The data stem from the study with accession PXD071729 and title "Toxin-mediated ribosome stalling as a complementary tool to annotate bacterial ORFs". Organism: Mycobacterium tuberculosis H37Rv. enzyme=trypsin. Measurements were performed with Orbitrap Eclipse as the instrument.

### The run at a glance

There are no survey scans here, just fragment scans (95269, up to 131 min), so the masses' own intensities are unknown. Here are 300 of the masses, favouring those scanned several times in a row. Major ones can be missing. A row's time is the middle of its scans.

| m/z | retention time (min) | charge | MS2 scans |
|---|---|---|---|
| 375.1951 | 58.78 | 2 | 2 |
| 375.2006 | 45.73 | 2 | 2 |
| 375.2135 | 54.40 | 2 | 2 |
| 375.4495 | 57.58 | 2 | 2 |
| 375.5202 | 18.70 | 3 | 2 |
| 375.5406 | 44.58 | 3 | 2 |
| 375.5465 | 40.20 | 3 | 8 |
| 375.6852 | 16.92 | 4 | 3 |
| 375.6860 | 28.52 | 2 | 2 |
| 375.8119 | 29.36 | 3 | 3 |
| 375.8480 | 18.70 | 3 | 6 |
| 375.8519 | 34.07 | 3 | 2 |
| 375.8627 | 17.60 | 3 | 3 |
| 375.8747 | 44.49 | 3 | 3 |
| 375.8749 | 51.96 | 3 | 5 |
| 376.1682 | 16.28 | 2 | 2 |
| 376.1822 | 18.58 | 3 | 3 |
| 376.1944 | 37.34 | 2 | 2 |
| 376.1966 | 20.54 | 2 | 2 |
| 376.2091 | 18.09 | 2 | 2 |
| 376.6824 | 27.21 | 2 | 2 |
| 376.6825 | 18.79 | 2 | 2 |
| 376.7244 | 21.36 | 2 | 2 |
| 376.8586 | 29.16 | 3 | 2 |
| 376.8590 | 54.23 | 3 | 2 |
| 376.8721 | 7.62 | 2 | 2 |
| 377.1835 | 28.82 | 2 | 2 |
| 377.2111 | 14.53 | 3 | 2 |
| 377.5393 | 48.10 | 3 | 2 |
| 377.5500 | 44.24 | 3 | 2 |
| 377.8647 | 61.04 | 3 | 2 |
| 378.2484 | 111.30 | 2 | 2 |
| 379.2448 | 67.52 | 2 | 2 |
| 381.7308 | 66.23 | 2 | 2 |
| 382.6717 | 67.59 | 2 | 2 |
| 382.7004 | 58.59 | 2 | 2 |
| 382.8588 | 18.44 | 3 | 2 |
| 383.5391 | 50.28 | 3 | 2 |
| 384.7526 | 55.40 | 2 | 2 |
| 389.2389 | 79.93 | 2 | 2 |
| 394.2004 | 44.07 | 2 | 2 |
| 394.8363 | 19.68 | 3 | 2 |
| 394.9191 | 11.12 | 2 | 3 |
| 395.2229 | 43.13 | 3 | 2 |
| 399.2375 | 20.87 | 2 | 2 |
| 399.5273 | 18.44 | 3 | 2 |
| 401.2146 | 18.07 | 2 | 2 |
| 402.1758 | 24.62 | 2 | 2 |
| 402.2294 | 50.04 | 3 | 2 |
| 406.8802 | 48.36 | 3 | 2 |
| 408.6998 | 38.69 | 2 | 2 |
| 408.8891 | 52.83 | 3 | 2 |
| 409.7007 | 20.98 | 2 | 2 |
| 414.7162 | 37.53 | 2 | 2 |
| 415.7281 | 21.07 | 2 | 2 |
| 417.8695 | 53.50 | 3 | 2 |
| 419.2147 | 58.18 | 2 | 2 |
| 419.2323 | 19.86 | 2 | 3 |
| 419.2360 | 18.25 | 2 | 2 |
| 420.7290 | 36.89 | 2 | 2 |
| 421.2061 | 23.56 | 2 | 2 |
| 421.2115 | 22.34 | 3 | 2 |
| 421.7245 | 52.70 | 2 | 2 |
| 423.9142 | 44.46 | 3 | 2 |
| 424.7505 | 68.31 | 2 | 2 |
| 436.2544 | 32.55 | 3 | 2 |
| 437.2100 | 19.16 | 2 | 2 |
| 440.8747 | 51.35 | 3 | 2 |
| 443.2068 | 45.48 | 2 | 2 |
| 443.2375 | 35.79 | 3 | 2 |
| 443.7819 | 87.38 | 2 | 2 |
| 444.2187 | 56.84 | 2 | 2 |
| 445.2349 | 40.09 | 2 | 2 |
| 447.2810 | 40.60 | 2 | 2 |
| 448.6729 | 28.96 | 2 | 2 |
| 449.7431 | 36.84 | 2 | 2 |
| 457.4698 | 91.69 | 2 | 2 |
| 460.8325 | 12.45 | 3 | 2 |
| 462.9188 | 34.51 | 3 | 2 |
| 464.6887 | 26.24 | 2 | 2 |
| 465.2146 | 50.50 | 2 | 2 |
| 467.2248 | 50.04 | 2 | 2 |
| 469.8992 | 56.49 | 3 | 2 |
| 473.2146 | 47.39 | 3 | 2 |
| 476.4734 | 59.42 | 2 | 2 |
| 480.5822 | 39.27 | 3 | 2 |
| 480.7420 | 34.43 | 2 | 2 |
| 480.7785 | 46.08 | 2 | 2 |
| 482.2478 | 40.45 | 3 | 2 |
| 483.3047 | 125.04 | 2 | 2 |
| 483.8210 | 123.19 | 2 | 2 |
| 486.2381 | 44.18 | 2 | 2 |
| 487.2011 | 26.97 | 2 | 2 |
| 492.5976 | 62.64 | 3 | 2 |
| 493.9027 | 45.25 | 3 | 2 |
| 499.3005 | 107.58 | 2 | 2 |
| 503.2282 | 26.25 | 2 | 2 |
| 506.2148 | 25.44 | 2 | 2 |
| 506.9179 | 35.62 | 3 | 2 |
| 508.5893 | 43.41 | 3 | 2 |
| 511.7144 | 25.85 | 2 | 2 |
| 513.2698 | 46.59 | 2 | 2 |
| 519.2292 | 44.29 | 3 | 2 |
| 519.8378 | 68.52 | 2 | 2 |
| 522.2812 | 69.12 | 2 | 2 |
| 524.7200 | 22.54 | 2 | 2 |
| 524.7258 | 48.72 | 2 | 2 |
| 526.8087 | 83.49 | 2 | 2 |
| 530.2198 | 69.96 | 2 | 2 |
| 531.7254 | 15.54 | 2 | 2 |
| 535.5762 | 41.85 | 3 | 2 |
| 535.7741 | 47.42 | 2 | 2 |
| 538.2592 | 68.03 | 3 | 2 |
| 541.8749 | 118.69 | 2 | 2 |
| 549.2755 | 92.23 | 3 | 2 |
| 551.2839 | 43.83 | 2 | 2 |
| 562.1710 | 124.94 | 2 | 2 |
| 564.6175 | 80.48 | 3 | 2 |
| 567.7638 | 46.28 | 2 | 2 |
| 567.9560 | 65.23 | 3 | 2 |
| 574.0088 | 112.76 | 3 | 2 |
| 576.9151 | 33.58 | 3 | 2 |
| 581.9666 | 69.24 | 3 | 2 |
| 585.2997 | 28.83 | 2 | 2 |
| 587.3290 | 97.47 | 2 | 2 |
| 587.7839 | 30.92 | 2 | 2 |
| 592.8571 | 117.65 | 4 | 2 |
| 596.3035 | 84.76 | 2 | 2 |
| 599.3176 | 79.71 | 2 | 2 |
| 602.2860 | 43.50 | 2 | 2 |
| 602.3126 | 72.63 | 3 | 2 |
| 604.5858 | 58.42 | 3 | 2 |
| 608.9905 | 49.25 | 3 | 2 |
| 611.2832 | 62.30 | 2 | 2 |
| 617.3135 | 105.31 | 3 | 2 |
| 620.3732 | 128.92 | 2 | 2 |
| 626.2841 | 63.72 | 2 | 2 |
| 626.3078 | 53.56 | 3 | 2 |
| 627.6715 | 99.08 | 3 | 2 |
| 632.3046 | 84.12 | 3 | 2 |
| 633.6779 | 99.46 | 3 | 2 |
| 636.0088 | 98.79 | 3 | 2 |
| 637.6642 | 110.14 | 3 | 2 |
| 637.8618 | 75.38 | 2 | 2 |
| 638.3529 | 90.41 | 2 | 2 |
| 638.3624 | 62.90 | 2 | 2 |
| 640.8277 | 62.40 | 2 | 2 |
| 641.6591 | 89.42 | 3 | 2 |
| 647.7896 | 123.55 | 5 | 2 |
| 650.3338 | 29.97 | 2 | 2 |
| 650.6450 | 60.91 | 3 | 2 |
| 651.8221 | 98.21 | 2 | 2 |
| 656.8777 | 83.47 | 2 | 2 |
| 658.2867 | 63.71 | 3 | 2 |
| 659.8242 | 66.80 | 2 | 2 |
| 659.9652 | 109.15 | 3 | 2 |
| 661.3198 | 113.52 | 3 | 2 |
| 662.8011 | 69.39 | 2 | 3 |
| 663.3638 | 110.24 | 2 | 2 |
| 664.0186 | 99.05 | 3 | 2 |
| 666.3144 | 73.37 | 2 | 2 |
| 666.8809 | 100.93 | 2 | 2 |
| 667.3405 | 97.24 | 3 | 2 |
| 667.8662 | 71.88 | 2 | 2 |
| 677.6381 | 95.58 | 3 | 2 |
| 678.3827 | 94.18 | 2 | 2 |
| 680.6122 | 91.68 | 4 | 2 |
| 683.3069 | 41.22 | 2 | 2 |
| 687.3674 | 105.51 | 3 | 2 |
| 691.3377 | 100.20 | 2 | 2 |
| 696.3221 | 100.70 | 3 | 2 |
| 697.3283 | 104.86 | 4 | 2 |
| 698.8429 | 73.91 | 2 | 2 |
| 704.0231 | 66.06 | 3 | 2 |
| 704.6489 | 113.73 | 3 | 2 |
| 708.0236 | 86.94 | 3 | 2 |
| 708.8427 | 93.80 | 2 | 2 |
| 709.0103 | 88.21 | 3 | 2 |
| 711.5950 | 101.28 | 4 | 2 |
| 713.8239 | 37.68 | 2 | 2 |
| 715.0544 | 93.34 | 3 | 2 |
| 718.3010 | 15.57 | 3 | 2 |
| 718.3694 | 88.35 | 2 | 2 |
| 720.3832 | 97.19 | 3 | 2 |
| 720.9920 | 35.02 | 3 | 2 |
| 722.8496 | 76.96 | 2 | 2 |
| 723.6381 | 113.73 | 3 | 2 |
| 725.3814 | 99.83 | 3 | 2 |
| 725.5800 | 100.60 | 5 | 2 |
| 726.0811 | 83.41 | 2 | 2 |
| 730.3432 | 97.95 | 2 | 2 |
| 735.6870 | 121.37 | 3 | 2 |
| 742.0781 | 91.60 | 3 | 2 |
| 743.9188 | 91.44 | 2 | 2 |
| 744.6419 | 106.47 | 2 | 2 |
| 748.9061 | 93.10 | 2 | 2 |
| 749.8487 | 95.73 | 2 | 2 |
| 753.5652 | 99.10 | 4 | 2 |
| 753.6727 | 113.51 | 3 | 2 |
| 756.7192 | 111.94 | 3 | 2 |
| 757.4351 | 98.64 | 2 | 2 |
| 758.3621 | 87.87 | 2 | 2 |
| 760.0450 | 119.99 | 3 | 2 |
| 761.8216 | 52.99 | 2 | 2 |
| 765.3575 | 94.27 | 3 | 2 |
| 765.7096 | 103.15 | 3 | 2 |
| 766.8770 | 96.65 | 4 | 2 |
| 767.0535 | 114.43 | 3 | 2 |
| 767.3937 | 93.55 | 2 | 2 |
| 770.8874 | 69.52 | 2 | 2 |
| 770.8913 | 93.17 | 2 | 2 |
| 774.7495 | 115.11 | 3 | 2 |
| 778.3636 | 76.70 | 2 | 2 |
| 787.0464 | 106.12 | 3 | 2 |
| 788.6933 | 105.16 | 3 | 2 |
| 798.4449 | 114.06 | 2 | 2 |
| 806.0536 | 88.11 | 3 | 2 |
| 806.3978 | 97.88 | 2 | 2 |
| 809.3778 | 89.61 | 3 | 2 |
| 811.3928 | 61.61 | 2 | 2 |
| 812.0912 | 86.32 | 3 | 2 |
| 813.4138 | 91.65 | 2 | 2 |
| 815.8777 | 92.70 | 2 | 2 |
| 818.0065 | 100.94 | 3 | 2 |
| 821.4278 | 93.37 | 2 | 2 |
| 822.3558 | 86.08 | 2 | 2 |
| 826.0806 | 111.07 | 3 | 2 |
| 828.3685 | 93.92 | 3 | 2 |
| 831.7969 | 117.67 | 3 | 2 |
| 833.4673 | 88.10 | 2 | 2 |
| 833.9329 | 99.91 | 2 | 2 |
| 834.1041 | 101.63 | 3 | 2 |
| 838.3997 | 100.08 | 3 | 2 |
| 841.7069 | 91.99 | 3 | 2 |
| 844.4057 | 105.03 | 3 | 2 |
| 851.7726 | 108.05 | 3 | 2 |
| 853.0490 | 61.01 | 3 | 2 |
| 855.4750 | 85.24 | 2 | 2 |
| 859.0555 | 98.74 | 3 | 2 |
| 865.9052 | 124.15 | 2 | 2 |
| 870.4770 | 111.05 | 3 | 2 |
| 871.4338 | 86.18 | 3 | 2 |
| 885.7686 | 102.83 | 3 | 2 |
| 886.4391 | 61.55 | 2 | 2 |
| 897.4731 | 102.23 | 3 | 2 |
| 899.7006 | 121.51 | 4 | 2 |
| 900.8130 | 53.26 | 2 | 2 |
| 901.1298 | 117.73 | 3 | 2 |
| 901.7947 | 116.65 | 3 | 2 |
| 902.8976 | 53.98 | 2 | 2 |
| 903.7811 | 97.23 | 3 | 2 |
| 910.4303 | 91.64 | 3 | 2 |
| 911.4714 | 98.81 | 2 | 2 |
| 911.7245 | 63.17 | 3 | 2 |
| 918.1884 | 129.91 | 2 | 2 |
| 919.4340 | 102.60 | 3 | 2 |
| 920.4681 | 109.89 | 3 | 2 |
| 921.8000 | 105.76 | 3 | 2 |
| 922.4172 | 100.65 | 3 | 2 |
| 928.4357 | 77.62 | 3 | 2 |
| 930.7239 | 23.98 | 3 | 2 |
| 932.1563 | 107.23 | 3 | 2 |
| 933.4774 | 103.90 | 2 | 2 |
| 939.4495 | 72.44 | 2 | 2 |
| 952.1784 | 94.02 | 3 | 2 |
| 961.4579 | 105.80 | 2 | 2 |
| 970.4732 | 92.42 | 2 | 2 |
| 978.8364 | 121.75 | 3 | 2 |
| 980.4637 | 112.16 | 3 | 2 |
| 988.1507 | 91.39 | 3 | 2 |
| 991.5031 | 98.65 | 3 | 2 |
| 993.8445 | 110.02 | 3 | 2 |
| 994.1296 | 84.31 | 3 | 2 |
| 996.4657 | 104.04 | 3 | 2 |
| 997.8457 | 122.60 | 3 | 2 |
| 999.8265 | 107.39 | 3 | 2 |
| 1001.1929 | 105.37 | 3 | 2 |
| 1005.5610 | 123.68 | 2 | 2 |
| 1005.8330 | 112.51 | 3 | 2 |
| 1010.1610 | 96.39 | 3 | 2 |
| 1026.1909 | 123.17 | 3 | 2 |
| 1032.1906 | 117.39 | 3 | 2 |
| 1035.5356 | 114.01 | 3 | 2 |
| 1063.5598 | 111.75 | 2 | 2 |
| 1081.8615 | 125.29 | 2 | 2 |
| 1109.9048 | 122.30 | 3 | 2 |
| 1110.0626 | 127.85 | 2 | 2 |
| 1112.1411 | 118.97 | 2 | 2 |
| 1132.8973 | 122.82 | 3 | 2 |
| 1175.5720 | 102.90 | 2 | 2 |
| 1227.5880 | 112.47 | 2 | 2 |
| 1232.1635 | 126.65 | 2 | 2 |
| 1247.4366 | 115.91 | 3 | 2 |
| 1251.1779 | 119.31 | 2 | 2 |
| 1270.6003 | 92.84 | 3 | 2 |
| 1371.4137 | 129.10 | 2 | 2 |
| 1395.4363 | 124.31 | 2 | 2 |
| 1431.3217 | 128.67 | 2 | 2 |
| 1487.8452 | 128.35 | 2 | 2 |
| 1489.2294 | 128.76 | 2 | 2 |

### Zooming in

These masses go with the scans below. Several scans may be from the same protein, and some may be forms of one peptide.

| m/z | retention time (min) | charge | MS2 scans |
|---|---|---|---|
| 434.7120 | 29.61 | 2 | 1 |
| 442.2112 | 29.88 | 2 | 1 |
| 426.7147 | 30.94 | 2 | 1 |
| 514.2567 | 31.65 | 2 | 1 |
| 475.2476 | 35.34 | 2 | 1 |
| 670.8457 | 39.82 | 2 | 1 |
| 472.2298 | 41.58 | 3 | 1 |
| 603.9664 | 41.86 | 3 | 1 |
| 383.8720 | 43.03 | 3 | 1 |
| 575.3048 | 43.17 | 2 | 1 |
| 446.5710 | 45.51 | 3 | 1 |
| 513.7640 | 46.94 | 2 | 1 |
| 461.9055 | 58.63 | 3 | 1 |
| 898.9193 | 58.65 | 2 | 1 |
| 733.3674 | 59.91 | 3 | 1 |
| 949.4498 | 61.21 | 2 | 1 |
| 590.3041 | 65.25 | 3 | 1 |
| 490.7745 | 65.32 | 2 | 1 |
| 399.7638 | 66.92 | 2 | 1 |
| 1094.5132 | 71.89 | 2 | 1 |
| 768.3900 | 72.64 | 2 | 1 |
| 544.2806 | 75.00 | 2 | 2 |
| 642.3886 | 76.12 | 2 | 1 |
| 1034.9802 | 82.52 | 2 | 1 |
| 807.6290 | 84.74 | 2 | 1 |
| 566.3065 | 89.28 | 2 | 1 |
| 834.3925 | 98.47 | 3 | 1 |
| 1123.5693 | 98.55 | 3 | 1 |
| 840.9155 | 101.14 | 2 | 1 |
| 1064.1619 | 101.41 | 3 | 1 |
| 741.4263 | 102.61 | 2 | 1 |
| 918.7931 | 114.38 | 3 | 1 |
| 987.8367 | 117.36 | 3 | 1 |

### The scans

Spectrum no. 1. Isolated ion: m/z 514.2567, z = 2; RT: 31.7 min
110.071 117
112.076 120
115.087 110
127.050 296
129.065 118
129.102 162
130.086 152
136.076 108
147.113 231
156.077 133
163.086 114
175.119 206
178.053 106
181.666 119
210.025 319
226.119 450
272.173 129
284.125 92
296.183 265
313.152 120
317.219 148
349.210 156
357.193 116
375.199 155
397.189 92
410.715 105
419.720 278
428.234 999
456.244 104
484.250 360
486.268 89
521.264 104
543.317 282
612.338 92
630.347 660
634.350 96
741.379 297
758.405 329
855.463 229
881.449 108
Assignments:
y1-H2O 129.102
y1-NH3 130.086
y1 147.113
internal-PQ 226.119
internal-PEG 284.125
internal-PQS 313.152
y3 317.219
y8-NH3²⁺ 419.720
y8²⁺ 428.234
y5 543.317
y6-H2O 612.338
y6 630.347
y7-NH3 741.379
y7 758.405
y8 855.463
Peptide: GDPQSPEGIK 99%
Protein: Siderophore exporter MmpL4 (mmpL4, P9WJV3)

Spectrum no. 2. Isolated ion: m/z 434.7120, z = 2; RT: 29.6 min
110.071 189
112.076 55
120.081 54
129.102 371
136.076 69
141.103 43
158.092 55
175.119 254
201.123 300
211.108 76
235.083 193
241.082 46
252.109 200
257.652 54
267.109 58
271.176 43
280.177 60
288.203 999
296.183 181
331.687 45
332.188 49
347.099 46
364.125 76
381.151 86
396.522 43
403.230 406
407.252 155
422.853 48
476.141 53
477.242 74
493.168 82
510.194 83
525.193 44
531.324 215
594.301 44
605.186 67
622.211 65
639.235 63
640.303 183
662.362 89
Assignments:
immonium Y 136.076
y1-NH3 158.092
y1 175.119
a2 201.123
b2-H2O 211.108
y4 477.242
y5 640.303
Peptide: DIYSNTR 70%; or something unlisted 30%
Protein: Mycocerosic acid synthase-like polyketide synthase (pks5, O53901), if the peptide is right
Apparently also in the isolation window: NHEEEMKDLR (3+), giving b2 252.109, y2 288.203, b3 381.151, y3 403.230, b4 510.194, y4 531.324, b5 639.235, y5 662.362

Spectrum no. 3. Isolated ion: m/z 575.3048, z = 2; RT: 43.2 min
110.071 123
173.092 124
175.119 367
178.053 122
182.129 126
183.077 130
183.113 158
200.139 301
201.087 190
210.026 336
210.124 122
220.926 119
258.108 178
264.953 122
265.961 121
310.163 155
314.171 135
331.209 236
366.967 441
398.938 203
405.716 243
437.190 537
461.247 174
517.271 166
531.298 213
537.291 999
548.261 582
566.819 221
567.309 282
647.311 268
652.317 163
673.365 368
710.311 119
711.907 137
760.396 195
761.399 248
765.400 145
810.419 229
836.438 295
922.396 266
Assignments:
immonium H 110.071
a2 173.092
y1 175.119
b2-H2O 183.077
b2 201.087
b3 314.171
y4 537.291
y5 652.317
y6 765.400
y7 836.438
Peptide: EAIAIDPQHR 99%
Protein: Mycocerosic acid synthase-like polyketide synthase (pks5, O53901)
Apparently also in the isolation window: ADAMLADAQSR (2+), giving b3 258.108, y4 461.247, y6 647.311, y7 760.396

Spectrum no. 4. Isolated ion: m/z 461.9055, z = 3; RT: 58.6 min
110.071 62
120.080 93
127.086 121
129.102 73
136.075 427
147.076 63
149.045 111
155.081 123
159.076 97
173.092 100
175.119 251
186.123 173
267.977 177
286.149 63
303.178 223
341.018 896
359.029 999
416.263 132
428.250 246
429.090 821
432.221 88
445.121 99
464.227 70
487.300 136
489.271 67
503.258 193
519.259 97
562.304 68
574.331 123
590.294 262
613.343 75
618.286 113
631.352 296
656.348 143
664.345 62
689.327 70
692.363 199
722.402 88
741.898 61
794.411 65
Assignments:
immonium F 120.080
immonium Y 136.075
y1 175.119
b2 186.123
y2-NH3 286.149
y2 303.178
y3 416.263
y4 487.300
b5 519.259
y5 574.331
b6 590.294
y6-H2O 613.343
y6 631.352
y7 794.411
Peptide: KGDFAAYGSALQR 99%
Protein: UPF0182 protein Rv3193c (Rv3193c, P9WFL3)

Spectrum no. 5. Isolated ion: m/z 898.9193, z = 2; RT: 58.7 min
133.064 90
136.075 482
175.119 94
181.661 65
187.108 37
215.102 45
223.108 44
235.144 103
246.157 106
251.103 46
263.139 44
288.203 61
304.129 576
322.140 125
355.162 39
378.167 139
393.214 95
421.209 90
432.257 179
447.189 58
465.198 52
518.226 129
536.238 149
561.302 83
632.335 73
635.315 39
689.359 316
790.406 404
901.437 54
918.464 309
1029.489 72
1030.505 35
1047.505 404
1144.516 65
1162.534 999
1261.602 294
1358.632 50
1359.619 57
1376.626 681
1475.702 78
Assignments:
immonium Y 136.075
y1 175.119
internal-SV 187.108
internal-VD 215.102
internal-SY-CO 223.108
internal-YV-CO 235.144
y2 246.157
internal-SY 251.103
internal-YV 263.139
b3-H2O 304.129
b3 322.140
internal-YVD 378.167
a4 393.214
b4 421.209
y4 432.257
internal-SYVD 465.198
b5-H2O 518.226
b5 536.238
y5 561.302
y6 632.335
y7 689.359
y8 790.406
y9-NH3 901.437
y9 918.464
y10-H2O 1029.489
y10 1047.505
y11-H2O 1144.516
y11 1162.534
y12 1261.602
y13-H2O 1358.632
y13-NH3 1359.619
y13 1376.626
y14 1475.702
Peptide: ASYVDVDEQTGAESVAR 99%
Protein: Mycocerosic acid synthase-like polyketide synthase (pks5, O53901)

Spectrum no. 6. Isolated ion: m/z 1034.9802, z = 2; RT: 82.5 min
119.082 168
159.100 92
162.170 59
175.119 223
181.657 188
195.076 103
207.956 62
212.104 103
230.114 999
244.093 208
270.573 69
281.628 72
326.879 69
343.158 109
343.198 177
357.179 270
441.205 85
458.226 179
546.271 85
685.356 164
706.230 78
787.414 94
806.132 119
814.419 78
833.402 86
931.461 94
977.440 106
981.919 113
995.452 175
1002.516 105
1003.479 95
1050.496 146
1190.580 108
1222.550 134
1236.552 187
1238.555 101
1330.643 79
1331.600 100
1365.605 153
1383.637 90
Assignments: no ion series assigned
Peptide: unknown

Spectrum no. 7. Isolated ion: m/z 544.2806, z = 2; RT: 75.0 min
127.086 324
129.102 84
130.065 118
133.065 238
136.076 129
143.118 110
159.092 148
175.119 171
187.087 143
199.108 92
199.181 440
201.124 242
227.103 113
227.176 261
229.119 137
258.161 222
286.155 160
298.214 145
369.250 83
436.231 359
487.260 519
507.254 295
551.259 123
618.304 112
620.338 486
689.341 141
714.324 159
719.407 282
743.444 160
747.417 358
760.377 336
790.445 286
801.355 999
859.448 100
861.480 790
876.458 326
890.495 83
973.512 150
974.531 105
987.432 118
Assignments:
immonium W 159.092
y1 175.119
a2 201.124
b2 229.119
y2-NH3 286.155
y4 618.304
y5 689.341
y6 760.377
y7 859.448
Peptide: DLVAAWEQR 99%
Protein: Mycocerosic acid synthase-like polyketide synthase (pks5, O53901)
Apparently also in the isolation window: LLAAVLSSASR (2+), giving b2 227.176, b3 298.214, b4 369.250, y5 507.254, y6 620.338, y7 719.407, y8 790.445, y9 861.480

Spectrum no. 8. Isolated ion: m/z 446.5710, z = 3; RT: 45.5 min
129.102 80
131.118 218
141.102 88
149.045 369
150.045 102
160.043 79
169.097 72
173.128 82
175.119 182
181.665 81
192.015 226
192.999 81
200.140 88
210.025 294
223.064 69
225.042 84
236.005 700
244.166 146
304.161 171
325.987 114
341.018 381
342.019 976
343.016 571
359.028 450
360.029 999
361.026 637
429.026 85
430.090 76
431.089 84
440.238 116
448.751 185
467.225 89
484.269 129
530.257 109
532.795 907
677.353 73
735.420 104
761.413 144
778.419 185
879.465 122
Assignments:
y1 175.119
y2 304.161
y7-NH3²⁺ 440.238
y7²⁺ 448.751
y8²⁺ 484.269
y4 530.257
y9²⁺ 532.795
y7-NH3 879.465
Peptide: LC[+57.0215]PAPLRPEER 99%
Protein: Mycocerosic acid synthase-like polyketide synthase (pks5, O53901)

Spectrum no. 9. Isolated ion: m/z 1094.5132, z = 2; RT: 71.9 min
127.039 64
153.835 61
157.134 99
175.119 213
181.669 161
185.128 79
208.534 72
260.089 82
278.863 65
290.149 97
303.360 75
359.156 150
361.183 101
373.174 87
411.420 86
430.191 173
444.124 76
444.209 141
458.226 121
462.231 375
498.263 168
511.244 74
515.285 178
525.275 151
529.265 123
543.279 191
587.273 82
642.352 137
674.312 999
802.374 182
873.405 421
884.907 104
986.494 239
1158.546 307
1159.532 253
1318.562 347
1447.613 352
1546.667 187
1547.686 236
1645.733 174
Assignments:
a2 157.134
y1 175.119
b2 185.128
internal-GSD 260.089
y2 290.149
internal-GSDV 359.156
y3 361.183
internal-IGSD 373.174
b5 444.209
y4 462.231
a6 515.285
b6-H2O 525.275
b6 543.279
b7 642.352
y6 674.312
y7 802.374
y8 873.405
y9 986.494
y11 1158.546
y12 1318.562
y13 1447.613
y14 1546.667
y15 1645.733
Peptide: AIGSDVVVEC[+57.0215]GDIAQPDTADR 99%
Protein: Mycocerosic acid synthase-like polyketide synthase (pks5, O53901)

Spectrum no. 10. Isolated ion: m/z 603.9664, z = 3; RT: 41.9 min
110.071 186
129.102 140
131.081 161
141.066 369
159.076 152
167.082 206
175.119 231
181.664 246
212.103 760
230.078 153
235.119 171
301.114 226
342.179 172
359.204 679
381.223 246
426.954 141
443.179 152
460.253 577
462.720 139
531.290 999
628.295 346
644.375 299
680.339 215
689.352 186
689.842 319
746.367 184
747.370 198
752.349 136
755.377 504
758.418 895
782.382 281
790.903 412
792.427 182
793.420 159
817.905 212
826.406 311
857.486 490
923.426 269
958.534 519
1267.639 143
Assignments:
immonium H 110.071
a2 131.081
b2-H2O 141.066
b2 159.076
y1 175.119
b3-H2O 212.103
internal-QDG 301.114
y3-NH3 342.179
y3 359.204
y4 460.253
y5 531.290
y6 644.375
y13-H2O²⁺ 689.352
y13-NH3²⁺ 689.842
y14-H2O²⁺ 746.367
y14²⁺ 755.377
y7 758.418
y15-NH3²⁺ 782.382
y15²⁺ 790.903
y16-NH3²⁺ 817.905
y16²⁺ 826.406
y8 857.486
y9 958.534
y12 1267.639
Peptide: GTAANQDGHTVNIATPSR 99%
Protein: Mycocerosic acid synthase-like polyketide synthase (pks5, O53901)

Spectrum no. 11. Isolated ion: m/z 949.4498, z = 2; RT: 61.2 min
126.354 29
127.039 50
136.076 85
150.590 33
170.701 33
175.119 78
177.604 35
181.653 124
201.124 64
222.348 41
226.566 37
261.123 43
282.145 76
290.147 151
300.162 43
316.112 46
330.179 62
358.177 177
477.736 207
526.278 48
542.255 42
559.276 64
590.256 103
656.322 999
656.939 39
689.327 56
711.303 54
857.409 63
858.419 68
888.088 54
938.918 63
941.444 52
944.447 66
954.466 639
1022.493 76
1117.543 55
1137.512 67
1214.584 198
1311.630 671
Assignments:
immonium Y 136.076
y1 175.119
a2 201.124
internal-PY 261.123
b3-H2O 282.145
y2 290.147
internal-PPY 358.177
y9²⁺ 477.736
y10²⁺ 559.276
y5 590.256
y12²⁺ 656.322
y6 689.327
y8 857.409
y8 iso1 858.419
b9 944.447
y9 954.466
y10 1117.543
y11 1214.584
y12 1311.630
Peptide: EVATGEPPYPPAVGQDDR 99%
Protein: Mycocerosic acid synthase-like polyketide synthase (pks5, O53901)

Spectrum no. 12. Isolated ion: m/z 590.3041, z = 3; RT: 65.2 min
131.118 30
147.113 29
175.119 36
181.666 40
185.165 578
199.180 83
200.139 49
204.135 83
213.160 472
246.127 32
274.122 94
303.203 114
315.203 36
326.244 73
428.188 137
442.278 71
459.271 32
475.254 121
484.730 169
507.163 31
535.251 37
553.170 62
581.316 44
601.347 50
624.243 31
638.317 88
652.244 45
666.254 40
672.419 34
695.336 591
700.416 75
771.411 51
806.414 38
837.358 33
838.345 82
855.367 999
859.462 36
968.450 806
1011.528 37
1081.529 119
Assignments:
y1 175.119
y4 442.278
y10²⁺ 535.251
b5 601.347
a6 672.419
b6 700.416
b10-NH3 1081.529
Peptide: TRPVFVPDADNDPVAR 90%
Protein: UPF0182 protein Rv3193c (Rv3193c, P9WFL3)
Apparently also in the isolation window: VLIC[+57.0215]GYGDVGK (2+), giving y1 147.113, y2 204.135, b2 213.160, y3 303.203, b3 326.244, y5 475.254, y6 638.317, y7 695.336, y8 855.367, y9 968.450

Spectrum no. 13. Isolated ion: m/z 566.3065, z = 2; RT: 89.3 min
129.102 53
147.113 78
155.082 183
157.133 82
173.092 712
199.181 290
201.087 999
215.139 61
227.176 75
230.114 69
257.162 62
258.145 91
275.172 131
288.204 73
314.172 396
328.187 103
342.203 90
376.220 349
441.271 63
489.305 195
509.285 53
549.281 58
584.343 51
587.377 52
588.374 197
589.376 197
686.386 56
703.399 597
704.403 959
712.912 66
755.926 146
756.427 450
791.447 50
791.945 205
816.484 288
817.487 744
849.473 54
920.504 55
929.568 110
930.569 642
Assignments:
y1-H2O 129.102
y1 147.113
y9²⁺ 509.285
y5 587.377
y7 849.473
y8 920.504
Peptide: NPADFLVLDK 90%
Protein: Siderophore exporter MmpL4 (mmpL4, P9WJV3)
Apparently also in the isolation window: AELIDVLTQK (2+), giving b2 201.087, y2 275.172, b3 314.172, y3 376.220, y4 489.305, y5 588.374, y6 703.399, y7 816.484, y8 929.568

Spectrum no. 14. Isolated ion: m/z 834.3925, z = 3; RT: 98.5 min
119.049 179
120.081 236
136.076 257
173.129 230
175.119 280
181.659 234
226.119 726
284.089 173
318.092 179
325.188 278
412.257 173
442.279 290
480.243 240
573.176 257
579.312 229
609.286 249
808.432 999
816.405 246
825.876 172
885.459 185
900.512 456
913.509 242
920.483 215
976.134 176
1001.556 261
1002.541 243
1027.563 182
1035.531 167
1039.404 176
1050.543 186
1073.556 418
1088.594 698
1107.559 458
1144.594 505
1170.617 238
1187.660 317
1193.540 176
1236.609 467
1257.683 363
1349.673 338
Assignments:
immonium F 120.081
b3-H2O 284.089
internal-DSD 318.092
b6-H2O 573.176
y8 808.432
b10 1039.404
y10 1050.543
y11 1107.559
y12 1236.609
y13 1349.673
Peptide: EGDSDSFAMVIIEGNQPLGDAAHK 90%
Protein: Siderophore exporter MmpL4 (mmpL4, P9WJV3)

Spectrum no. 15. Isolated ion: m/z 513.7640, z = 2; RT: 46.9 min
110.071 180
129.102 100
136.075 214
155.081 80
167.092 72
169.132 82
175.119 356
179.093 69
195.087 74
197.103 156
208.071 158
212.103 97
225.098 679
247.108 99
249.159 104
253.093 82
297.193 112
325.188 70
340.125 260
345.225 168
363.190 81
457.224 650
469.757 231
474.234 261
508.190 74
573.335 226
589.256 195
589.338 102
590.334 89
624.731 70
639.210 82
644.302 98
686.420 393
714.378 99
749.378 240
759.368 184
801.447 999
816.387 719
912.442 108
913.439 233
Assignments:
y1 175.119
internal-PGG 212.103
a4 297.193
b4 325.188
y9²⁺ 457.224
y4 474.234
y5 589.256
y7 759.368
y8 816.387
y9 913.439
Peptide: LPGGIDSPDR 99%
Protein: Mycocerosic acid synthase-like polyketide synthase (pks5, O53901)
Apparently also in the isolation window: SHDLVEGIR (2+), giving b2 225.098, b3 340.125, y3 345.225, y5 573.335, y6 686.420, y7 801.447

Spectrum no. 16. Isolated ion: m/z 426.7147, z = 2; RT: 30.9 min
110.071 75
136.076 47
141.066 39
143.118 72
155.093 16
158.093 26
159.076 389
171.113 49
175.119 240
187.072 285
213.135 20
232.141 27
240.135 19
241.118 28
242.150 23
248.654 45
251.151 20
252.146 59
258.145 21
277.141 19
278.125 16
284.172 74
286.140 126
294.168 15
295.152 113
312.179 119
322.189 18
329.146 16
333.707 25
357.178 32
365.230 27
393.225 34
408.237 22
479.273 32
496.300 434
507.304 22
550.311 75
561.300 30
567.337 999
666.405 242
Assignments:
immonium Y 136.076
y1-NH3 158.093
y1 175.119
y2 232.141
y5 561.300
Peptide: YQTLDGR 90%
Protein: Mycocerosic acid synthase-like polyketide synthase (pks5, O53901)
Apparently also in the isolation window: DAVAAIHR (2+), giving b2 187.072, b3 286.140, y2 312.179, b4 357.178, y4 496.300, y5 567.337, y6 666.405

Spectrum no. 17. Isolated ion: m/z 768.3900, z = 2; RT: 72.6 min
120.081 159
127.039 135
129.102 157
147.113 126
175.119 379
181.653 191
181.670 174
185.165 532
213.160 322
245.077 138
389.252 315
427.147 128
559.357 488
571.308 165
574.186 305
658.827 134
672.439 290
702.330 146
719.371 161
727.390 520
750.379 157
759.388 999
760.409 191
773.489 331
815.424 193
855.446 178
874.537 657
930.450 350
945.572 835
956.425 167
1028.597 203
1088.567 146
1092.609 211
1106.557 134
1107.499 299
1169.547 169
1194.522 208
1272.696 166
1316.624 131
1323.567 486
Assignments:
y1 175.119
internal-VL-CO 185.165
internal-VL 213.160
internal-DE 245.077
y3 389.252
b4-NH3 427.147
y5 559.357
b5-NH3 574.186
y6 672.439
p-H2O²⁺ 759.388
y7 773.489
y8 874.537
y9 945.572
y10 1092.609
Peptide: QADEM[+15.9949]ATTIAVLTR 99%
Protein: Siderophore exporter MmpL4 (mmpL4, P9WJV3)

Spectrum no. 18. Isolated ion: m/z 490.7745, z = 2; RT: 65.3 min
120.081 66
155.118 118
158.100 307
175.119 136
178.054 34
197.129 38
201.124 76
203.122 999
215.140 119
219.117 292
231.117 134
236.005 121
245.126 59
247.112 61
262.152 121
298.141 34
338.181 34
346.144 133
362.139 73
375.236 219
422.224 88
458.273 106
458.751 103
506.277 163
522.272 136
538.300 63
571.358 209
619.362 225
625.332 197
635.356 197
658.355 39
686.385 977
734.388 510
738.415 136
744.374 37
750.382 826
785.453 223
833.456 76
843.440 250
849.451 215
Assignments:
y1 175.119
a2 215.140
y2 338.181
y4 538.300
y5 625.332
y6 738.415
Peptide: ELLSTVYR 90%
Protein: Mycocerosic acid synthase-like polyketide synthase (pks5, O53901)
Apparently also in the isolation window: M[+15.9949]VDLMISR (2+), giving b2 247.112, y2 262.152, b3 362.139, y3 375.236, y4 506.277, y5 619.362, y6 734.388, y7 833.456

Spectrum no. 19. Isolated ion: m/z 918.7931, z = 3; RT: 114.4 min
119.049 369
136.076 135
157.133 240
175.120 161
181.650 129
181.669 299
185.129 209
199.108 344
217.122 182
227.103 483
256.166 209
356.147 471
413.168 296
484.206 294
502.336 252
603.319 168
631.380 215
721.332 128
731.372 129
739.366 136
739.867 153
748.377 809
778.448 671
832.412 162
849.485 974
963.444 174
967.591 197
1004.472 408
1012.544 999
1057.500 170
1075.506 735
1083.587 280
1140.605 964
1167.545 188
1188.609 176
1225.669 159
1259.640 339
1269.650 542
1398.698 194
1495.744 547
Assignments:
immonium Y 136.076
a2 157.133
y1 175.120
b2 185.129
internal-PE-CO 199.108
internal-PE 227.103
b3 256.166
internal-PEE 356.147
internal-PEEG 413.168
internal-PEEGA 484.206
y4 502.336
b6 603.319
y5 631.380
b7 731.372
y13-H2O²⁺ 739.366
y13-NH3²⁺ 739.867
y13²⁺ 748.377
y6 778.448
b8 832.412
y7 849.485
b10 1004.472
y8 1012.544
b11-H2O 1057.500
b11 1075.506
y9 1083.587
y10 1140.605
b12 1188.609
b13 1259.640
y11 1269.650
y12 1398.698
y13 1495.744
Peptide: AIAFAEQTGDAIAPEEGAYAFETLLR 99%
Protein: Mycocerosic acid synthase-like polyketide synthase (pks5, O53901)

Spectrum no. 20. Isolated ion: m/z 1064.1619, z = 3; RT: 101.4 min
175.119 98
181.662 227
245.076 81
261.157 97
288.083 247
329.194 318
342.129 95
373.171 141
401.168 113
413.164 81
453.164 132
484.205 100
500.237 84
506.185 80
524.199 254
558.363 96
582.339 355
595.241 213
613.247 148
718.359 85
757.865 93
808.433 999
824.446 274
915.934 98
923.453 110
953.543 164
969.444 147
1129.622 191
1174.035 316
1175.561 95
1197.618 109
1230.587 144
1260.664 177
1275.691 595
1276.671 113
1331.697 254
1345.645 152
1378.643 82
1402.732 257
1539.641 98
Assignments:
y1 175.119
internal-DE 245.076
b3 288.083
y3 329.194
internal-DPE 342.129
a4 373.171
b4 401.168
b5 500.237
y6 582.339
y8 808.433
y9 923.453
y20²⁺ 1174.035
y21²⁺ 1230.587
y23²⁺ 1345.645
y12 1378.643
Peptide: GDDLVTEIPADRWDIDEYYDPEPGVPGR at M+1 90%
Protein: Mycocerosic acid synthase-like polyketide synthase (pks5, O53901)

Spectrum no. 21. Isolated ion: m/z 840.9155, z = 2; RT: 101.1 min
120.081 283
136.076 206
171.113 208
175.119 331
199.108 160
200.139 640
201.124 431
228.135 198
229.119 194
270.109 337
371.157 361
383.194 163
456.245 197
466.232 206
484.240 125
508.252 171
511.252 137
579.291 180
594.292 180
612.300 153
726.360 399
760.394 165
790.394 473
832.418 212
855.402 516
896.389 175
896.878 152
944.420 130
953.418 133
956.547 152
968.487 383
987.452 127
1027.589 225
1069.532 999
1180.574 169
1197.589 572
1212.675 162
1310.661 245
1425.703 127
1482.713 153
Assignments:
immonium F 120.081
a2 171.113
y1 175.119
b2 199.108
internal-DL-CO 201.124
a3 228.135
internal-DL 229.119
internal-PGD 270.109
b4 371.157
internal-PGDL 383.194
a5 456.245
b5-H2O 466.232
b5 484.240
y4 508.252
internal-PGDLQ 511.252
y5 579.291
b6-H2O 594.292
b6 612.300
y6 726.360
y14²⁺ 790.394
y7 855.402
y8 968.487
y9 1069.532
y10-NH3 1180.574
y10 1197.589
y11 1310.661
y12 1425.703
y13 1482.713
Peptide: TPGDLQTLEFAAFDR 99%
Protein: Mycocerosic acid synthase-like polyketide synthase (pks5, O53901)

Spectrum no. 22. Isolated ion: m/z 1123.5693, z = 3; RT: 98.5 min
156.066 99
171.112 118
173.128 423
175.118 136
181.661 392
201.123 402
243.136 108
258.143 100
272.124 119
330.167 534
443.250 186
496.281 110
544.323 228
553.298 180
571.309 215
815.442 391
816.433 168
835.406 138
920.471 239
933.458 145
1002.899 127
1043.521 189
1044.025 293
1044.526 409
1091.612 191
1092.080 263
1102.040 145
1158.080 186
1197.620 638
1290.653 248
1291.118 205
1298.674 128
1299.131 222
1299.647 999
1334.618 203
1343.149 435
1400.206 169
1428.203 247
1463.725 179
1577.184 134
Assignments: no ion series assigned
Peptide: unknown
Some peaks fit a peptide that may have been co-isolated: SLELAGLSPADIDHVNAHGTATPIGDAAEANAIR (3+), giving y1 175.118, b2 201.123, b3 330.167, b4 443.250, y5 544.323, b6 571.309, y8 815.442, y12 1197.620, y13 1298.674

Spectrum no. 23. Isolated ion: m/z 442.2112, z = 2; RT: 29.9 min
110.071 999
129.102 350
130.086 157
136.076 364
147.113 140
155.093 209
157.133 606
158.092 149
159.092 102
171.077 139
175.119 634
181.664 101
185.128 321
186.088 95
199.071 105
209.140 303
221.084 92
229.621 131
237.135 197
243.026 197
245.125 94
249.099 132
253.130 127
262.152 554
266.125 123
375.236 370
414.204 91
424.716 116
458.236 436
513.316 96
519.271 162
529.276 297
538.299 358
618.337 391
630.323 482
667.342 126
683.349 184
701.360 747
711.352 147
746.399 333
Assignments:
immonium Y 136.076
y1-NH3 158.092
y1 175.119
b2-H2O 199.071
y2-NH3 245.125
y2 262.152
y3 375.236
y4 538.299
y5 667.342
Peptide: ESEYISR 99%
Protein: UPF0182 protein Rv3193c (Rv3193c, P9WFL3)

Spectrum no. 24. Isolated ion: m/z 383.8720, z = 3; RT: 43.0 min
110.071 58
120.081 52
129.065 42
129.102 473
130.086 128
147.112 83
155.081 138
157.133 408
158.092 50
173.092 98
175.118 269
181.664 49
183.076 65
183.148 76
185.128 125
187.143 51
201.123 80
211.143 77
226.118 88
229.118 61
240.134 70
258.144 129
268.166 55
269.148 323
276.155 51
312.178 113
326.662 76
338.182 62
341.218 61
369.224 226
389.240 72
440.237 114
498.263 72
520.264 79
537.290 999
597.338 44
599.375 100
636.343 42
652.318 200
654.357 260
The same neutral mass as scan 3, in a different charge state and at about the same time. The peaks in common include scan 3's y1, y4 and y5.
Assignments:
immonium H 110.071
internal-AI-CO 157.133
y1-NH3 158.092
a2 173.092
y1 175.118
b2-H2O 183.076
internal-AI 185.128
internal-ID-CO 201.123
internal-PQ 226.118
internal-ID 229.118
y4²⁺ 269.148
y2 312.178
y5²⁺ 326.662
y3 440.237
y4-NH3 520.264
y4 537.290
y5 652.318
Peptide: EAIAIDPQHR 99%
Protein: Mycocerosic acid synthase-like polyketide synthase (pks5, O53901)

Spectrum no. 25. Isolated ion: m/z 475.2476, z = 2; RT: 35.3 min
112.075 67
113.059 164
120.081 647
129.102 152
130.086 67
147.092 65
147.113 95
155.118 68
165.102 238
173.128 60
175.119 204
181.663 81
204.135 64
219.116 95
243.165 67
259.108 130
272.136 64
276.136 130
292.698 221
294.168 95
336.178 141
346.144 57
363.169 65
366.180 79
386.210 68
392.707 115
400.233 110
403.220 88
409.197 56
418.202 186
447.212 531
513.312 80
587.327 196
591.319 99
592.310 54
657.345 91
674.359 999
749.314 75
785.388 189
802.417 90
Assignments:
immonium F 120.081
y1 175.119
b2-NH3 259.108
y2-NH3 272.136
b2 276.136
y5²⁺ 294.168
b3-NH3 346.144
b3 363.169
y7-H2O²⁺ 392.707
y5 587.327
y6 674.359
y7-NH3 785.388
y7 802.417
Peptide: FQSLGQNR 70%; or something unlisted 30%
Protein: Mycocerosic acid synthase-like polyketide synthase (pks5, O53901), if the peptide is right

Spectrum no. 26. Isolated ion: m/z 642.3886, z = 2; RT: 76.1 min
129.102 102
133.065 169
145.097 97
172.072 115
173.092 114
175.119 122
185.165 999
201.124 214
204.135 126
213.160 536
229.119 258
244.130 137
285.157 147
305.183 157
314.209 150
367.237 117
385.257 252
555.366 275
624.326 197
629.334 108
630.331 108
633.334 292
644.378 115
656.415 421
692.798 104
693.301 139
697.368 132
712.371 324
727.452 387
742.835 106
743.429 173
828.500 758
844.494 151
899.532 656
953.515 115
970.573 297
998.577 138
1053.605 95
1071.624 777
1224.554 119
Assignments:
internal-TA-CO 145.097
internal-TA 173.092
y1 175.119
a2 185.165
internal-VT 201.124
b2 213.160
internal-TAA 244.130
b3 314.209
b4-H2O 367.237
y3 385.257
y5 555.366
y6 656.415
y7 727.452
y8 828.500
b10 899.532
y10 970.573
y11-H2O 1053.605
y11 1071.624
Peptide: LVTAATATGLPLR 99%
Protein: Mycocerosic acid synthase-like polyketide synthase (pks5, O53901)

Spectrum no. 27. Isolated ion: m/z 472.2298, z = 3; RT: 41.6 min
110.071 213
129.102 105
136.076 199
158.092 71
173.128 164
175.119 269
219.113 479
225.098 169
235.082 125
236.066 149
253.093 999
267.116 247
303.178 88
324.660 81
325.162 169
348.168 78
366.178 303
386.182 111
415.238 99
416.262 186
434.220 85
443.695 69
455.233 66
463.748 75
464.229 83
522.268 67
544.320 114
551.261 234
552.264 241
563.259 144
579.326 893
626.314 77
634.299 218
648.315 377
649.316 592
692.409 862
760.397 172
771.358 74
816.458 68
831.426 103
Assignments:
immonium H 110.071
y1-NH3 158.092
y1 175.119
y7²⁺ 386.182
y4 434.220
y8²⁺ 443.695
y5 563.259
b6-H2O 626.314
y6 634.299
y7 771.358
Peptide: QTTVVDHAEAGMR 90%
Protein: Mycocerosic acid synthase-like polyketide synthase (pks5, O53901)
Apparently also in the isolation window: DHLYIAGR (2+), giving b2 253.093, y3 303.178, b3 366.178, y4 416.262, y5 579.326, y6 692.409

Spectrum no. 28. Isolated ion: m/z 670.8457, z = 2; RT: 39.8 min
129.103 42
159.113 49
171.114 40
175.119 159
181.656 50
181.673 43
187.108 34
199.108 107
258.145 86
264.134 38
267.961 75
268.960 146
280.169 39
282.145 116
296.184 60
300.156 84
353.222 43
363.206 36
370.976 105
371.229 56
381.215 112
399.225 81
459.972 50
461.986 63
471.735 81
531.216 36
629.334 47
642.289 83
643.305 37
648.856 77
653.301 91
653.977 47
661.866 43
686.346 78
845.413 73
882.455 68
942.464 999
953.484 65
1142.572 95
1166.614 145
Assignments:
a2 171.114
y1 175.119
b2 199.108
b3-H2O 282.145
b3 300.156
a4 371.229
b4-H2O 381.215
b4 399.225
y9²⁺ 471.735
y6 629.334
y8 845.413
y9 942.464
y11 1142.572
Peptide: TPTVPSETQPAGR 99%
Protein: Siderophore exporter MmpL4 (mmpL4, P9WJV3)

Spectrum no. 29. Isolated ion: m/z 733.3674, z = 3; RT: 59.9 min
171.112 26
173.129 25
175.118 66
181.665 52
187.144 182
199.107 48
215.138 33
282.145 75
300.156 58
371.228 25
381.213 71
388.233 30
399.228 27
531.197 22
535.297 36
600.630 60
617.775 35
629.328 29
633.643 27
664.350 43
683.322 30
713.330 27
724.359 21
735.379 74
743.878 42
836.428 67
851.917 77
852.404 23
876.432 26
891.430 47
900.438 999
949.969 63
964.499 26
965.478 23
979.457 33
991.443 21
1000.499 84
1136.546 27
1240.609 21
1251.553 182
Against scan 28, the neutral mass is about 857.40 Da heavier. The peaks in common include scan 28's b2, b3, b4 and y1. Moved by the same mass, divided by the ion's charge: scan 28's y9²⁺ to 900.438 (y17²⁺ here).
Assignments:
a2 171.112
y1 175.118
b2 199.107
b3-H2O 282.145
b3 300.156
a4 371.228
b4-H2O 381.213
b4 399.228
y12²⁺ 629.328
y14²⁺ 743.878
y16²⁺ 851.917
y8 876.432
y17-H2O²⁺ 891.430
y17²⁺ 900.438
y18²⁺ 949.969
y19²⁺ 1000.499
y12-NH3 1240.609
Peptide: TPTVPSETQPAGRPLAMSSDR 90%
Protein: Siderophore exporter MmpL4 (mmpL4, P9WJV3)
Apparently also in the isolation window: TLDGDQTAEFGGVR (2+), giving b2 215.138, y4 388.233, y5 535.297, y7 735.379, y8 836.428

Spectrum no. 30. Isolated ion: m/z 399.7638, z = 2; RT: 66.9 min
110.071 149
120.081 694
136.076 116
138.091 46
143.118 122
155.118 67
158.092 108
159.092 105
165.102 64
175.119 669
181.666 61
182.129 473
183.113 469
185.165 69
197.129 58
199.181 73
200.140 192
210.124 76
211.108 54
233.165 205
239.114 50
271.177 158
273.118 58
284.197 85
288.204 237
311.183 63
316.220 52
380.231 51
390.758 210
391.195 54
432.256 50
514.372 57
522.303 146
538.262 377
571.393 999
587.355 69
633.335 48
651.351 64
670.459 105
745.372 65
Assignments:
y1-NH3 158.092
y1 175.119
a2 200.140
b2-H2O 210.124
b2-NH3 211.108
y2-NH3 271.177
internal-GLI 284.197
y2 288.204
b4-H2O 380.231
p-H2O²⁺ 390.758
y4 514.372
y5 571.393
y6 670.459
Peptide: QVGLILR 99%
Protein: Mycocerosic acid synthase-like polyketide synthase (pks5, O53901)

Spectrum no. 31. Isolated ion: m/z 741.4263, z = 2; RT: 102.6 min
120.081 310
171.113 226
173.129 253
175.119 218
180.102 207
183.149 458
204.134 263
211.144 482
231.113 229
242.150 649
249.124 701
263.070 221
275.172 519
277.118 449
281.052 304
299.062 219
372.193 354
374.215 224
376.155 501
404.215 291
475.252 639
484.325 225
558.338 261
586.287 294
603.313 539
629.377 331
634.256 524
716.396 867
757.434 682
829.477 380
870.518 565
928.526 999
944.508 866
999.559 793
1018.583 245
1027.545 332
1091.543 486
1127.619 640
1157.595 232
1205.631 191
Assignments:
b2 171.113
y1 175.119
b3 242.150
y4 374.215
y6 558.338
y7 629.377
y8 757.434
y9 870.518
y10 999.559
y11 1127.619
Peptide: VAALQEIQAAIGAAR 99%
Protein: UPF0182 protein Rv3193c (Rv3193c, P9WFL3)
Apparently also in the isolation window: EFLM[+15.9949]DLLQAEAGK (2+), giving y2 204.134, y3 275.172, b2 277.118, y4 404.215, y5 475.252, y6 603.313, y7 716.396, y8 829.477, y9 944.508, y10 1091.543

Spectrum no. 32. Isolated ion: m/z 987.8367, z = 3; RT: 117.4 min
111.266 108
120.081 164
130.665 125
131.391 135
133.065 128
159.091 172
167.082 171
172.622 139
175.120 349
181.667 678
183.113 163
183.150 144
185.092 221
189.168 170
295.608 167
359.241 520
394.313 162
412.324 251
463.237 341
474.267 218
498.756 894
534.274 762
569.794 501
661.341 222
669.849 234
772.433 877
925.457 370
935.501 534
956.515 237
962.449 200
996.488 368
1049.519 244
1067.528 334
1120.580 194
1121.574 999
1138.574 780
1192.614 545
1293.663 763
Assignments:
immonium W 159.091
y1 175.120
a2 183.150
y3 359.241
y4 474.267
y7 772.433
b9 925.457
y8 935.501
b11-H2O 1049.519
b11 1067.528
y9 1121.574
b12 1138.574
y10 1192.614
y11 1293.663
Peptide: LPEGLTDAQAAAVTTASATAWYGLQDLAR 85%; or something unlisted 15%
Protein: Mycocerosic acid synthase-like polyketide synthase (pks5, O53901)

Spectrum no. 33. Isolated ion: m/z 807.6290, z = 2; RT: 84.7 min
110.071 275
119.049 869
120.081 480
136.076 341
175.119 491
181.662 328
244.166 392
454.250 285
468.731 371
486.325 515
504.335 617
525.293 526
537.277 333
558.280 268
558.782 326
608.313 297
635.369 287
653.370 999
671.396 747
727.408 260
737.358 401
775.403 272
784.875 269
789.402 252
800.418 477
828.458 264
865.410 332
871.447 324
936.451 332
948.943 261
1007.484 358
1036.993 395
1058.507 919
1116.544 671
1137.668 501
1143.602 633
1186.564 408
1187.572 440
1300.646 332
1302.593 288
Assignments: no ion series assigned
Peptide: unidentified

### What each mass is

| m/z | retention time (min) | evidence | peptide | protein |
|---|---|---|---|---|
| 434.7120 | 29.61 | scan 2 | DIYSNTR (uncertain) | pks5, if the peptide is right |
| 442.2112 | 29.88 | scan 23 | ESEYISR | Rv3193c |
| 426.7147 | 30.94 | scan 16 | YQTLDGR | pks5 |
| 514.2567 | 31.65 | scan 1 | GDPQSPEGIK | mmpL4 |
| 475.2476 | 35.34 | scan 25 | FQSLGQNR (uncertain) | pks5, if the peptide is right |
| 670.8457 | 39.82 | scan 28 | TPTVPSETQPAGR | mmpL4 |
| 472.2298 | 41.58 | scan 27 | QTTVVDHAEAGMR | pks5 |
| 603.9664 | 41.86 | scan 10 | GTAANQDGHTVNIATPSR | pks5 |
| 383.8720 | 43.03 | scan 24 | EAIAIDPQHR | pks5 |
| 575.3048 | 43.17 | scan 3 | EAIAIDPQHR | pks5 |
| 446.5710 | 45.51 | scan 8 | LC[+57.0215]PAPLRPEER | pks5 |
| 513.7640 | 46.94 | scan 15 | LPGGIDSPDR | pks5 |
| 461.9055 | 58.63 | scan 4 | KGDFAAYGSALQR | Rv3193c |
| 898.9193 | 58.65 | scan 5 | ASYVDVDEQTGAESVAR | pks5 |
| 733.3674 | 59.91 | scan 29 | TPTVPSETQPAGRPLAMSSDR | mmpL4 |
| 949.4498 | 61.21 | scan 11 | EVATGEPPYPPAVGQDDR | pks5 |
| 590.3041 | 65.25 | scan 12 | TRPVFVPDADNDPVAR | Rv3193c |
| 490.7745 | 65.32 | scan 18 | ELLSTVYR | pks5 |
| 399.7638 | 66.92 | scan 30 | QVGLILR | pks5 |
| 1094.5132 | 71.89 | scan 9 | AIGSDVVVEC[+57.0215]GDIAQPDTADR | pks5 |
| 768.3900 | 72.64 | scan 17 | QADEM[+15.9949]ATTIAVLTR | mmpL4 |
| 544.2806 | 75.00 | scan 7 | DLVAAWEQR | pks5 |
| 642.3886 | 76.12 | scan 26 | LVTAATATGLPLR | pks5 |
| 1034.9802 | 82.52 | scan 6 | unlabelled | - |
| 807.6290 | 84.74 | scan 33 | unlabelled | - |
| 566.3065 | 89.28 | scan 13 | NPADFLVLDK | mmpL4 |
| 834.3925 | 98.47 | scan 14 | EGDSDSFAMVIIEGNQPLGDAAHK | mmpL4 |
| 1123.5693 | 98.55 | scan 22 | unlabelled | - |
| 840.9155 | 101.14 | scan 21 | TPGDLQTLEFAAFDR | pks5 |
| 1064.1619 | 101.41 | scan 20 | GDDLVTEIPADRWDIDEYYDPEPGVPGR at M+1 | pks5 |
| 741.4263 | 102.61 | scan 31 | VAALQEIQAAIGAAR | Rv3193c |
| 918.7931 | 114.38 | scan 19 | AIAFAEQTGDAIAPEEGAYAFETLLR | pks5 |
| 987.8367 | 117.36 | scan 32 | LPEGLTDAQAAAVTTASATAWYGLQDLAR | pks5 |

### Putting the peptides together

- Scans 1, 13, 14, 17, 28 and 29: 6 peptides of Siderophore exporter MmpL4 (mmpL4, P9WJV3). These scans cover residues 80-103, 453-462, 520-533, 719-728 and 945-965 of its 967 residues.
- Scans 3, 5, 7, 8, 9, 10, 11, 15, 16, 18, 19, 20, 21, 24, 26, 27, 30 and 32: 17 peptides of Mycocerosic acid synthase-like polyketide synthase (pks5, O53901). These scans cover residues 26-35, 43-70, 96-105, 276-293, 526-543, 716-724, 1360-1376, 1399-1422, 1427-1441, 1470-1476, 1527-1555, 1696-1703, 1813-1846, 1947-1972 and 2038-2044 of its 2108 residues. Scans 2 and 25 may belong here too.
- Scans 4, 12, 23 and 31: 4 peptides of UPF0182 protein Rv3193c (Rv3193c, P9WFL3). These scans cover residues 87-102, 320-326, 949-963 and 968-980 of its 992 residues.